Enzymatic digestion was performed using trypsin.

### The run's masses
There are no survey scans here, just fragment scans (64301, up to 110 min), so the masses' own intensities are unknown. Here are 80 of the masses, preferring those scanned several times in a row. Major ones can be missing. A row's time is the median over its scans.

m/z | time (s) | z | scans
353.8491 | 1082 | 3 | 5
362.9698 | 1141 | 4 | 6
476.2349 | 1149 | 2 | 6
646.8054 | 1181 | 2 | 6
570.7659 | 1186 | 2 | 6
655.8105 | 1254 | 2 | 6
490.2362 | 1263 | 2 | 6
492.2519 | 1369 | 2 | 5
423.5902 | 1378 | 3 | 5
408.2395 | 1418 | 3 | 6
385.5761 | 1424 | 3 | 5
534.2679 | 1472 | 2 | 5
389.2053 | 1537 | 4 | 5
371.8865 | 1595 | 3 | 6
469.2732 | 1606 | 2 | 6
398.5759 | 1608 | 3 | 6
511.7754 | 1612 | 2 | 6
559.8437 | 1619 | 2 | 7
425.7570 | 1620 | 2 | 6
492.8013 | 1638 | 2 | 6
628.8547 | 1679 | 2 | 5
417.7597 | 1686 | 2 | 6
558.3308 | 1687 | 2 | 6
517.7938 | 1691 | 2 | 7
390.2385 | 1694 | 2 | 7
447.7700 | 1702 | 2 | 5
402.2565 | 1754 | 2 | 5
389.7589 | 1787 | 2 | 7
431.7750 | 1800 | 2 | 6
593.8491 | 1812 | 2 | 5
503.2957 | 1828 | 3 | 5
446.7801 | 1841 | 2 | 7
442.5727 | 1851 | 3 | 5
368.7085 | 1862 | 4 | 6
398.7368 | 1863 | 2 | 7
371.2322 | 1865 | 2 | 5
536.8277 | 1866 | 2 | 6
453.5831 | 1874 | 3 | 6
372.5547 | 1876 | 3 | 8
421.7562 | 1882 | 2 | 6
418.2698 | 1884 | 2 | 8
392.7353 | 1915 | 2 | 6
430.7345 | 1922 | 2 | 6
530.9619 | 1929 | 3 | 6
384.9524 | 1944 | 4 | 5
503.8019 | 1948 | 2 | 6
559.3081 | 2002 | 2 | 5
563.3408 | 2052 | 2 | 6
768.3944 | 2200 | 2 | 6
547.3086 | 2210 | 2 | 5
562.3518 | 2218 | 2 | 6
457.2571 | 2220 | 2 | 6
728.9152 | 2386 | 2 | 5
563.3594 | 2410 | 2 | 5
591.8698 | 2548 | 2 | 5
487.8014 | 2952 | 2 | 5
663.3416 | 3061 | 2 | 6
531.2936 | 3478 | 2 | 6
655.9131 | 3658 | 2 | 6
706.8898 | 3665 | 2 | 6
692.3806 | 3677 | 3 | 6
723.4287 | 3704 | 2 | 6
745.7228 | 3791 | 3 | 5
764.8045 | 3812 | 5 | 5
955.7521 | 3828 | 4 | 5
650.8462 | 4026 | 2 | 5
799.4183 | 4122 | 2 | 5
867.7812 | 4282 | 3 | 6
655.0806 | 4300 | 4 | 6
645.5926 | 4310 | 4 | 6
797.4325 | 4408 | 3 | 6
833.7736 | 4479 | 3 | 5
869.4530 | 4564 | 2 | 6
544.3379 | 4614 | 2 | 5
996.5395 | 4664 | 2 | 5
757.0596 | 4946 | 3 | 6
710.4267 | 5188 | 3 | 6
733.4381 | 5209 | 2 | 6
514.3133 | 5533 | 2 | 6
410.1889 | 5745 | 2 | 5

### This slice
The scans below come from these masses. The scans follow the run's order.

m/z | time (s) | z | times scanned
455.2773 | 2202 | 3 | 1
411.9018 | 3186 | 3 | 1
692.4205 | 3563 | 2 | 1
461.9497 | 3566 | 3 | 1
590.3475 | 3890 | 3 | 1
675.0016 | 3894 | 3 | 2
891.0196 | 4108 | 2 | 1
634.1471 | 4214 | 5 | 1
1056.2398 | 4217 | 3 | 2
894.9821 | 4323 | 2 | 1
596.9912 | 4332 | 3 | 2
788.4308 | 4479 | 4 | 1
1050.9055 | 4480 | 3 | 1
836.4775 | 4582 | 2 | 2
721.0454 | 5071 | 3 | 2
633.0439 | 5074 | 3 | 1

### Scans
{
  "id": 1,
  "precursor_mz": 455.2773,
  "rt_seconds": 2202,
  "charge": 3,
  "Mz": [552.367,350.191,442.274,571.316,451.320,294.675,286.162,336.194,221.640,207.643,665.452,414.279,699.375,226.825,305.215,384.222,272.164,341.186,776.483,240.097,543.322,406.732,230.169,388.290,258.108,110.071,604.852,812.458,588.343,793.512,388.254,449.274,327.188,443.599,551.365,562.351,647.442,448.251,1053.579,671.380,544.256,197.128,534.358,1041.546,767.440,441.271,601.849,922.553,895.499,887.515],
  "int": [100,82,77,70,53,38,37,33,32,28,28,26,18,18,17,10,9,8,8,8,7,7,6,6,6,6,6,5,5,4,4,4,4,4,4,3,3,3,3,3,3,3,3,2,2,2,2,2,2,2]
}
Proposed peptides:
* TVAGLEQLTK[+304.2071]: about even
* TVAGLEQTLK[+304.2071]: less likely
Annotated peaks for the first candidate: EQ-H2O internal at 240.097, EQ internal at 258.108, b3 at 272.164, whole tag at 305.215, y4-H2O++ at 388.254, b5 at 442.274, prec-H2O+++ at 449.274, y1 at 451.320, y2-H2O at 534.358, y2 at 552.367, b6 at 571.316, y3-H2O at 647.442, y3 at 665.452, a7 at 671.380, b7 at 699.375, y4-NH3 at 776.483, y4 at 793.512, b8 at 812.458, b9-H2O at 895.499, y5 at 922.553

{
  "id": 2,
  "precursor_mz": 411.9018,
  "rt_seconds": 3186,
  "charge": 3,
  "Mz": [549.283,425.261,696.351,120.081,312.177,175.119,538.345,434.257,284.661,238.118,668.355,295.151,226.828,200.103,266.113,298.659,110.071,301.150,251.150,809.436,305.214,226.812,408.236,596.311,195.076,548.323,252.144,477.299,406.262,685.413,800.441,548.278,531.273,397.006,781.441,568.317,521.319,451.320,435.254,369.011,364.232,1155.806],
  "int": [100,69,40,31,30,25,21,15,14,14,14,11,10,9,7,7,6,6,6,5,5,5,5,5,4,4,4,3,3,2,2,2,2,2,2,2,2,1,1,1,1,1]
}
Proposed peptides:
* [+304.2071]-EDFIIHR: almost certain
Annotated peaks: immonium H at 110.071, immonium F at 120.081, y1 at 175.119, IH internal at 251.150, y2-NH3 at 295.151, whole tag at 305.214, y2 at 312.177, IIH internal at 364.232, a1 at 406.262, y3-NH3 at 408.236, y3 at 425.261, b1 at 434.257, y4-NH3 at 521.319, b2-H2O at 531.273, y4 at 538.345, b2 at 549.283, a3 at 668.355, y5 at 685.413, b3 at 696.351, a4 at 781.441, y6 at 800.441, b4 at 809.436

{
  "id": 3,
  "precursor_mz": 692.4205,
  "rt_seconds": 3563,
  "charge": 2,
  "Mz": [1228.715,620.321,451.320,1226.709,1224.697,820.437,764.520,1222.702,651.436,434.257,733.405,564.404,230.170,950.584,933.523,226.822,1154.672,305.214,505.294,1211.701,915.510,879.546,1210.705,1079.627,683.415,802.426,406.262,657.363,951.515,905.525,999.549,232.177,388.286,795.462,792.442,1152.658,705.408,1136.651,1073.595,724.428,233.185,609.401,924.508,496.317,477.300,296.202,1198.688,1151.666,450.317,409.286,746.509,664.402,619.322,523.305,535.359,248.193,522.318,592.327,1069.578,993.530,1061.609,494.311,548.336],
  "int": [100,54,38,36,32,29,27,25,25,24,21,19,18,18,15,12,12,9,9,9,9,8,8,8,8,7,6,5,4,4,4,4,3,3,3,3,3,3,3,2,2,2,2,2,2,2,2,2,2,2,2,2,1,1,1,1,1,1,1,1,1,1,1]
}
Proposed peptides:
* [+304.2071]-EADLSLK[+304.2071]: almost certain
Annotated peaks: whole tag at 305.214, a1 at 406.262, b1 at 434.257, y1 at 451.320, a2 at 477.300, b2 at 505.294, y2 at 564.404, a3 at 592.327, b3 at 620.321, y3 at 651.436, prec-H2O++ at 683.415, a4 at 705.408, b4 at 733.405, y4-H2O at 746.509, y4 at 764.520, a5 at 792.442, b5-H2O at 802.426, b5 at 820.437, y5 at 879.546, a6 at 905.525, b6-H2O at 915.510, b6 at 933.523, y6 at 950.584

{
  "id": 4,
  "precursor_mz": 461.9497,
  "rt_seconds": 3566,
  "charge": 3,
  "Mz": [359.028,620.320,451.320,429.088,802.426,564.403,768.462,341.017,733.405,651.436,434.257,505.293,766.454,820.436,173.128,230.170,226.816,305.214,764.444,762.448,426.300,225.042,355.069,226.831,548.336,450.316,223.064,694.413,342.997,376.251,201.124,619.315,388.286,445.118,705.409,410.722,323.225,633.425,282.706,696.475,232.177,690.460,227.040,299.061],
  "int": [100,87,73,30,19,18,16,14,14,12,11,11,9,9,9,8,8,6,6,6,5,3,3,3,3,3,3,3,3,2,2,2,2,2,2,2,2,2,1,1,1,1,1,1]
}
Same neutral mass as scan 3, at another charge and at about the same time. Shared peaks include scan 3's b1, b2, b3, b4, b5, y1, y2 and y3.
Proposed peptides:
* [+304.2071]-EADLSLK[+304.2071]: almost certain
Annotated peaks: LS-CO internal at 173.128, LS internal at 201.124, y2++ at 282.706, whole tag at 305.214, b1 at 434.257, y1 at 451.320, b2 at 505.293, y2 at 564.403, b3 at 620.320, y3-H2O at 633.425, y3 at 651.436, a4 at 705.409, b4 at 733.405, b5-H2O at 802.426, b5 at 820.436

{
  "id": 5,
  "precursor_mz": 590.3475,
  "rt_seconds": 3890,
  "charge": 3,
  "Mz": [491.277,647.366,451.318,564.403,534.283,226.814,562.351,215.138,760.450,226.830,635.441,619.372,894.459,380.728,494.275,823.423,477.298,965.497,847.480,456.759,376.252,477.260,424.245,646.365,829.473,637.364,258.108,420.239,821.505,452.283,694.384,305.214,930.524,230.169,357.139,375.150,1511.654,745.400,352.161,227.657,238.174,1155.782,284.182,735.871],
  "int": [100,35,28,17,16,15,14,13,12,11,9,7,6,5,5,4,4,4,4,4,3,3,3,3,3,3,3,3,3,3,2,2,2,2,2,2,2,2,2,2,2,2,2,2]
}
Proposed peptides:
* [+304.2071]-DNIISTGEAIK[+304.2071]: almost certain
Annotated peaks: GEA internal at 258.108, whole tag at 305.214, STGE internal at 375.150, b1 at 420.239, y1 at 451.318, b2 at 534.283, y2 at 564.403, a3 at 619.372, y3 at 635.441, b3 at 647.366, b4 at 760.450, y5 at 821.505, b5-H2O at 829.473, b5 at 847.480, b6-H2O at 930.524

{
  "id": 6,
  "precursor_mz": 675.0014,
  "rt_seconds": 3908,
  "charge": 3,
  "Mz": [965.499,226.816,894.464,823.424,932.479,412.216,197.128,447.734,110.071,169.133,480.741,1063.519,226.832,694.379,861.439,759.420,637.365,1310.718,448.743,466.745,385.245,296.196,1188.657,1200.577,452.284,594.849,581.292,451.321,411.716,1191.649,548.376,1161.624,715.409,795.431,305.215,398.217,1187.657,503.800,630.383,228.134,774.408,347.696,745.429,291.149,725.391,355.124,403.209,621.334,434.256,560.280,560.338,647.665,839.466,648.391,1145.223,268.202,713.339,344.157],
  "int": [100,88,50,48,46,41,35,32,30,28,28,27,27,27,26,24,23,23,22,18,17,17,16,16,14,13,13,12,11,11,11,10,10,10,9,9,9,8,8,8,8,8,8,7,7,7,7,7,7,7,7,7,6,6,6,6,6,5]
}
Proposed peptides:
* [+304.2071]-EM[+15.9949]LEHMASTLAQGER: almost certain
Annotated peaks: immonium H at 110.071, whole tag at 305.215, y3-NH3 at 344.157, b1 at 434.256, y9++ at 466.745, b5++ at 480.741, y5 at 560.280, b2 at 581.292, b3 at 694.379, y13-NH3++ at 713.339, b4-CH4SO at 759.420, y7 at 774.408, b4 at 823.424, y8 at 861.439, y9 at 932.479, y10 at 1063.519, y11 at 1200.577

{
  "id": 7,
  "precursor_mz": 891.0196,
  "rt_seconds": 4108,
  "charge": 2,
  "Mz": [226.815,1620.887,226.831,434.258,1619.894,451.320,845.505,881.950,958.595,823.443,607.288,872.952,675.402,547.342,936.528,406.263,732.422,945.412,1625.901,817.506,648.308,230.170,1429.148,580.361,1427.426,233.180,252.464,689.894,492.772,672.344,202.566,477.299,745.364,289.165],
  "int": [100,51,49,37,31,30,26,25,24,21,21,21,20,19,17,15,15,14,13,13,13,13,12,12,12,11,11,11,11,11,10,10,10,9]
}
Proposed peptides:
* [+304.2071]-EIQGLINEEK[+304.2071]: almost certain
Annotated peaks: a1 at 406.263, b1 at 434.258, y1 at 451.320, b2 at 547.342, y2 at 580.361, b3 at 675.402, b4 at 732.422, a5 at 817.506, y4 at 823.443, b5 at 845.505, y5 at 936.528, b6 at 958.595

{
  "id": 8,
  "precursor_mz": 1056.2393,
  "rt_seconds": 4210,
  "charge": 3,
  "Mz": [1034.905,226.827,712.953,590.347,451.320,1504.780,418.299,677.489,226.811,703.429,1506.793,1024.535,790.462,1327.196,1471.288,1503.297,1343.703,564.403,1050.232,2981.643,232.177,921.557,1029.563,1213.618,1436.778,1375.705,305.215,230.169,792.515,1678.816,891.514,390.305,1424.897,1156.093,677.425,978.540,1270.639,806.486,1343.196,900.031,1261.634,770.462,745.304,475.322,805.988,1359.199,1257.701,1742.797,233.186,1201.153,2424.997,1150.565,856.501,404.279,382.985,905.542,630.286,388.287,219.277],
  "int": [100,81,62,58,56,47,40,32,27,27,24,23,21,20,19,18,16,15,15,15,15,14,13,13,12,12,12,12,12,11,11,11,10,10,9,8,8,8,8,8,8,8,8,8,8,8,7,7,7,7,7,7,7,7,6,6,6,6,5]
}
Proposed peptides:
* [+304.2071]-IGDISTSNEM[+15.9949]STADAK[+304.2071]EDLIK[+304.2071]: almost certain
Annotated peaks: whole tag at 305.215, a1 at 390.305, b1 at 418.299, y1 at 451.320, b2 at 475.322, y2 at 564.403, b3 at 590.347, y6++ at 677.425, y3 at 677.489, b4 at 703.429, y7++ at 712.953, y8++ at 770.462, b5 at 790.462, y4 at 792.515, y9++ at 805.988, y9++ 13C at 806.486, y10++ at 856.501, b6 at 891.514, y11++ at 900.031, y5 at 921.557, b7 at 978.540, y13-NH3++ at 1029.563, prec-CH4SO+++ at 1034.905, prec-H2O+++ at 1050.232, y7 at 1424.897, b14-CH4SO at 1678.816, b14 at 1742.797

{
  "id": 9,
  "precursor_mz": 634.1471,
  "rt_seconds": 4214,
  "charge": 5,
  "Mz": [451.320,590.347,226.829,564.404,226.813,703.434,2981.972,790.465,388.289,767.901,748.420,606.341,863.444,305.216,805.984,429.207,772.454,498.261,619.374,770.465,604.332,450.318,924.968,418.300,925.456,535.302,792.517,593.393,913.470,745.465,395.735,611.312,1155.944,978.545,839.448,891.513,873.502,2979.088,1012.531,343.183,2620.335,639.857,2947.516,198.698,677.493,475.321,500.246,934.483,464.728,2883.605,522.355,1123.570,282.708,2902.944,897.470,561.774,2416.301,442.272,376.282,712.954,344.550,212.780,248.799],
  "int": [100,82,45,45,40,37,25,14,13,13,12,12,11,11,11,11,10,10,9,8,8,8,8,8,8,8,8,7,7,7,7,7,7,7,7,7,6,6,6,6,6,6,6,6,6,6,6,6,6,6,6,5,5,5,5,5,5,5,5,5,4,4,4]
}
The same neutral mass as scan 8, at another charge and at about the same time. Recurring here: scan 8's b7, y1, y2, y3, y4, y7++, y8++ and y9++.
Proposed peptides:
* [+304.2071]-IGDISTSNEM[+15.9949]STADAK[+304.2071]EDLIK[+304.2071]: almost certain
Annotated peaks: y2++ at 282.708, whole tag at 305.216, b1 at 418.300, y1 at 451.320, b2 at 475.321, y2 at 564.404, b3 at 590.347, DAK[+304.2071] internal at 619.374, y3 at 677.493, b4 at 703.434, y7++ at 712.954, DAK[+304.2071]E internal at 748.420, y8++ at 770.465, b5-H2O at 772.454, b5 at 790.465, y4 at 792.517, y9++ at 805.984, b6-H2O at 873.502, b6 at 891.513, b7 at 978.545, b16++ at 1123.570

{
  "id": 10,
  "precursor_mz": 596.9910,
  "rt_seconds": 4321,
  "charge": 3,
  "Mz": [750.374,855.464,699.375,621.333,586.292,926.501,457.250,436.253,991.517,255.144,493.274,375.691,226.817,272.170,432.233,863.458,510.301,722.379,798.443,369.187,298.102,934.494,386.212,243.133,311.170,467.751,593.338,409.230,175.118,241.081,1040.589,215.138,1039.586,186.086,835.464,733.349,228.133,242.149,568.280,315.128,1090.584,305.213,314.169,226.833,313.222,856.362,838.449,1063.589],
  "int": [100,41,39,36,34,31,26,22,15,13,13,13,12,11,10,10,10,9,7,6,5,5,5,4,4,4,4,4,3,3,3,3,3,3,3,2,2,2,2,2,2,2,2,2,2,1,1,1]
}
Proposed peptides:
* [+304.2071]-MGQEIAGVIEANPR: almost certain
Annotated peaks: y1 at 175.118, GQ internal at 186.086, EI-CO internal at 215.138, AGV internal at 228.133, IAG internal at 242.149, EI internal at 243.133, y2-NH3 at 255.144, y2 at 272.170, whole tag at 305.213, EIA internal at 314.169, GQE internal at 315.128, y3-NH3 at 369.187, y3 at 386.212, b1 at 436.253, y4 at 457.250, b2 at 493.274, y5-H2O at 568.280, y5 at 586.292, a3 at 593.338, b3 at 621.333, y6 at 699.375, a4 at 722.379, b4-NH3 at 733.349, b4 at 750.374, y7 at 798.443, a5 at 835.464, y8 at 855.464, b5 at 863.458, y9 at 926.501, b6 at 934.494, b7 at 991.517, y10 at 1039.586, y10 13C at 1040.589, b8 at 1090.584

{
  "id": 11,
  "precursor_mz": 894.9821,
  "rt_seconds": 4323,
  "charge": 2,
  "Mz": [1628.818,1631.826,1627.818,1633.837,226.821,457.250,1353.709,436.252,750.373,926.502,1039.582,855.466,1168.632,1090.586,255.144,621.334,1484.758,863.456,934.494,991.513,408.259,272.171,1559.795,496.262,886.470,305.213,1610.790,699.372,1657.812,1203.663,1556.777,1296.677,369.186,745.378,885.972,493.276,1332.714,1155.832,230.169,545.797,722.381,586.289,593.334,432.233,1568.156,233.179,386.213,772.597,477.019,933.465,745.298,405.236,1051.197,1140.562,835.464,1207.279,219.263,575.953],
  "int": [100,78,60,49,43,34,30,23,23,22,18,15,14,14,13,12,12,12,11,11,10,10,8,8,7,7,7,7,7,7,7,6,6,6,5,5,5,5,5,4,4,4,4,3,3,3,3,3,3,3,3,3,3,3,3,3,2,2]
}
Same neutral mass as scan 10, in a different charge state and at about the same time. The peaks in common include that scan's y2, y3, y4, y5, y6, y8, y9 and y10.
Proposed peptides:
* [+304.2071]-MGQEIAGVIEANPR: almost certain
Annotated peaks: y2-NH3 at 255.144, y2 at 272.171, whole tag at 305.213, y3-NH3 at 369.186, y3 at 386.213, a1 at 408.259, b1 at 436.252, y4 at 457.250, b2 at 493.276, y5 at 586.289, a3 at 593.334, b3 at 621.334, y6 at 699.372, a4 at 722.381, b4 at 750.373, a5 at 835.464, y8 at 855.466, b5 at 863.456, prec-H2O++ at 885.972, prec-NH3++ at 886.470, y9 at 926.502, b6 at 934.494, b7 at 991.513, y10 at 1039.582, b8 at 1090.586, y11 at 1168.632, b9 at 1203.663, y12 at 1296.677, b10 at 1332.714, y13 at 1353.709

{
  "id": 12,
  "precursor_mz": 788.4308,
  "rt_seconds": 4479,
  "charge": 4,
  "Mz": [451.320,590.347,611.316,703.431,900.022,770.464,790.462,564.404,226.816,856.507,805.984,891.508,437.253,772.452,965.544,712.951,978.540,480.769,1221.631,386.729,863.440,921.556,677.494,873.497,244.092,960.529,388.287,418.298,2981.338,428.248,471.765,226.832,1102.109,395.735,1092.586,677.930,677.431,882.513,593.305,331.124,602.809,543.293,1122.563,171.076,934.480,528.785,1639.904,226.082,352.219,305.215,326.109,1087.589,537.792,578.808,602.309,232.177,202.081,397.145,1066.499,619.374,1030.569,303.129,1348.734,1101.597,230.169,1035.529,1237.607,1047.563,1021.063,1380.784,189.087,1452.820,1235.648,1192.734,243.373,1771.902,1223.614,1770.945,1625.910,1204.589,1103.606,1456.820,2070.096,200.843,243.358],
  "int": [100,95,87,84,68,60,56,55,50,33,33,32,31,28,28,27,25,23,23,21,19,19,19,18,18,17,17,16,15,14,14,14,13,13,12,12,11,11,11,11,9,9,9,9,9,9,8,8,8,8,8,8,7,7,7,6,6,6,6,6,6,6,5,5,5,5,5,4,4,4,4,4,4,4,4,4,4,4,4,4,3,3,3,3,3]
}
Compared with scan 8, the neutral mass is about 16.00 Da lighter. The peaks in common include scan 8's y3, y5, y6++, y7++, y8++, y9++, y10++ and y11++.
Proposed peptides:
* [+304.2071]-IGDISTSNEMSTADAK[+304.2071]EDLIK[+304.2071]: almost certain
Annotated peaks: ST-H2O internal at 171.076, ST internal at 189.087, SN internal at 202.081, NE-H2O internal at 226.082, NE internal at 244.092, TSN internal at 303.129, whole tag at 305.215, SNE internal at 331.124, b1 at 418.298, y1 at 451.320, y2 at 564.404, b3 at 590.347, DAK[+304.2071] internal at 619.374, y6++ at 677.431, y3 at 677.494, y6++ 13C at 677.930, b4 at 703.431, y7++ at 712.951, y8++ at 770.464, b5-H2O at 772.452, b5 at 790.462, y9++ at 805.984, y10++ at 856.507, b6-H2O at 873.497, b6 at 891.508, y11++ at 900.022, y5 at 921.556, b7-H2O at 960.529, y12++ at 965.544, b7 at 978.540, y13-H2O++ at 1021.063, b8 at 1092.586, b9 at 1221.631, b18++ at 1237.607

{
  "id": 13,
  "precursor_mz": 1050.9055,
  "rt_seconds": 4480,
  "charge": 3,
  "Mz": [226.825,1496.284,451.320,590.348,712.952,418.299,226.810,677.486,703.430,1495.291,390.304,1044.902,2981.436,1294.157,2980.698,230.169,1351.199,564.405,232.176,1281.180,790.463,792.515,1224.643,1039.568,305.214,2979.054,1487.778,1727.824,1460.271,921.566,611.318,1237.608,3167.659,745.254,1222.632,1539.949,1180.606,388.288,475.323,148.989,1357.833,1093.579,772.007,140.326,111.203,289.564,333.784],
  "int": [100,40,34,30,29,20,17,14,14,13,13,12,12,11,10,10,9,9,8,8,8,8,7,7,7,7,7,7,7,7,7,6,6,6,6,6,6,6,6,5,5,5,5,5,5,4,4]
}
Same neutral mass as scan 12, in a different charge state and at about the same time. The peaks in common include that scan's b4, b5, b18++, y1, y2, y3, y5 and y7++.
Proposed peptides:
* [+304.2071]-IGDISTSNEMSTADAK[+304.2071]EDLIK[+304.2071]: almost certain
Annotated peaks: whole tag at 305.214, a1 at 390.304, b1 at 418.299, y1 at 451.320, b2 at 475.323, y2 at 564.405, b3 at 590.348, y3 at 677.486, b4 at 703.430, y7++ at 712.952, b5 at 790.463, y4 at 792.515, y5 at 921.566, prec-H2O+++ at 1044.902, y17++ at 1224.643, b18++ at 1237.608, y18++ at 1281.180, b19++ at 1294.157

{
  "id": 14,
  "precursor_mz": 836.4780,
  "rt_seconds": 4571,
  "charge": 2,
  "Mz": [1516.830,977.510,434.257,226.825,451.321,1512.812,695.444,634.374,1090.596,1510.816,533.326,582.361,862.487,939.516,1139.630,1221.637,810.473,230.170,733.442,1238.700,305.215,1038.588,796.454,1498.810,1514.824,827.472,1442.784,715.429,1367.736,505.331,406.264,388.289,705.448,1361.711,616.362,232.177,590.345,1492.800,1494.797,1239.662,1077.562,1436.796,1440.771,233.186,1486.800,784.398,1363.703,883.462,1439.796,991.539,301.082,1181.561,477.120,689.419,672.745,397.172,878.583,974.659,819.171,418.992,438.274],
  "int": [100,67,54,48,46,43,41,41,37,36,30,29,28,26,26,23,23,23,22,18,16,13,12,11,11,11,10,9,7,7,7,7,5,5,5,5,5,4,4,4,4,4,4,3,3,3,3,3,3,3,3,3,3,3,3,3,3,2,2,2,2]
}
Proposed peptides:
* [+304.2071]-EVTVEDLMK[+304.2071]: almost certain
Annotated peaks: whole tag at 305.215, a1 at 406.264, b1 at 434.257, y1 at 451.321, a2 at 505.331, b2 at 533.326, y2 at 582.361, b3-H2O at 616.362, b3 at 634.374, y3 at 695.444, a4 at 705.448, b4-H2O at 715.429, b4 at 733.442, y4 at 810.473, prec-H2O++ at 827.472, b5 at 862.487, y5 at 939.516, b6 at 977.510, y6 at 1038.588, b7 at 1090.596, y7 at 1139.630, b8 at 1221.637, y8 at 1238.700

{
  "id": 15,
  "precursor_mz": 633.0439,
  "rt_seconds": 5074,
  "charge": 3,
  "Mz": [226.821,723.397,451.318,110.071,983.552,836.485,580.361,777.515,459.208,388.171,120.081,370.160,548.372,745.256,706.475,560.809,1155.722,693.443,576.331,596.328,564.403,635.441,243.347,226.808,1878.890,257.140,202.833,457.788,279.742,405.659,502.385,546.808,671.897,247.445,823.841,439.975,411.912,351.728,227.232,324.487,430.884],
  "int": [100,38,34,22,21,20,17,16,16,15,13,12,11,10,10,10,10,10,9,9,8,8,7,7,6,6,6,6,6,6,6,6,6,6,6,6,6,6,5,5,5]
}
Proposed peptides:
* [+304.2071]-GVDFIFHAAALK[+304.2071]: almost certain
Annotated peaks: immonium H at 110.071, immonium F at 120.081, y1 at 451.318, y6++ at 457.788, b7++ at 560.809, y2 at 564.403, b3 at 576.331, b8++ at 596.328, y3 at 635.441, y4 at 706.475, b4 at 723.397, y5 at 777.515, b5 at 836.485, b6 at 983.552

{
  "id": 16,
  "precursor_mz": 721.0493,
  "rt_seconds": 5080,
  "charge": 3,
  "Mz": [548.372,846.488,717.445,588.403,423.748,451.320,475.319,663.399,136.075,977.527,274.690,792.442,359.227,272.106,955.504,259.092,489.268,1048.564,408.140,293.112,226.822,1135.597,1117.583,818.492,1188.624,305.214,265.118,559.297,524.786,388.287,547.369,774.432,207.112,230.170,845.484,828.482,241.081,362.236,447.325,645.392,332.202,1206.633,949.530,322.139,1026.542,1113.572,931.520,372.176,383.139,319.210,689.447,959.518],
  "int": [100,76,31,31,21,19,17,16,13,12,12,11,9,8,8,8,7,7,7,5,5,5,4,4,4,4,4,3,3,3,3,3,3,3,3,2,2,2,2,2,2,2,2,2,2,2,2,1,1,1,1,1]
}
Proposed peptides:
* [+304.2071]-GLIEEMASAYEDPK[+304.2071]: almost certain
Annotated peaks: immonium Y at 136.075, EE-H2O internal at 241.081, EE internal at 259.092, YE-CO internal at 265.118, y2++ at 274.690, YE internal at 293.112, whole tag at 305.214, SAY internal at 322.139, y3++ at 332.202, b1 at 362.236, IEE internal at 372.176, YED internal at 408.140, a2 at 447.325, y1 at 451.320, b2 at 475.319, y2 at 548.372, b3 at 588.403, y3-H2O at 645.392, y3 at 663.399, a4 at 689.447, b4 at 717.445, y4-H2O at 774.432, y4 at 792.442, a5 at 818.492, b5-H2O at 828.482, b5 at 846.488, a6 at 949.530, y5 at 955.504, b6-H2O at 959.518, b6 at 977.527, y6 at 1026.542, b7 at 1048.564, y7 at 1113.572, b8-H2O at 1117.583, b8 at 1135.597, b9-H2O at 1188.624, b9 at 1206.633

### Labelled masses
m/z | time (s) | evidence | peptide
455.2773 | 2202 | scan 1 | TVAGLEQLTK[+304.2071] (uncertain)
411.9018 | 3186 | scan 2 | [+304.2071]-EDFIIHR
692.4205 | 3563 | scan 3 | [+304.2071]-EADLSLK[+304.2071]
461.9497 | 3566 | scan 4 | [+304.2071]-EADLSLK[+304.2071]
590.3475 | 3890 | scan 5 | [+304.2071]-DNIISTGEAIK[+304.2071]
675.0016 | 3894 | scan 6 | [+304.2071]-EM[+15.9949]LEHMASTLAQGER
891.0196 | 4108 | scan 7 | [+304.2071]-EIQGLINEEK[+304.2071]
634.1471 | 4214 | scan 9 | [+304.2071]-IGDISTSNEM[+15.9949]STADAK[+304.2071]EDLIK[+304.2071]
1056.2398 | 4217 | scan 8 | [+304.2071]-IGDISTSNEM[+15.9949]STADAK[+304.2071]EDLIK[+304.2071]
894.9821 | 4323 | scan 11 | [+304.2071]-MGQEIAGVIEANPR
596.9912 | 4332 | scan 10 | [+304.2071]-MGQEIAGVIEANPR
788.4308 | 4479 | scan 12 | [+304.2071]-IGDISTSNEMSTADAK[+304.2071]EDLIK[+304.2071]
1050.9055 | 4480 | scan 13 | [+304.2071]-IGDISTSNEMSTADAK[+304.2071]EDLIK[+304.2071]
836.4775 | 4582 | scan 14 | [+304.2071]-EVTVEDLMK[+304.2071]
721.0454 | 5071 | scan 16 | [+304.2071]-GLIEEMASAYEDPK[+304.2071]
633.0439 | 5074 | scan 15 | [+304.2071]-GVDFIFHAAALK[+304.2071]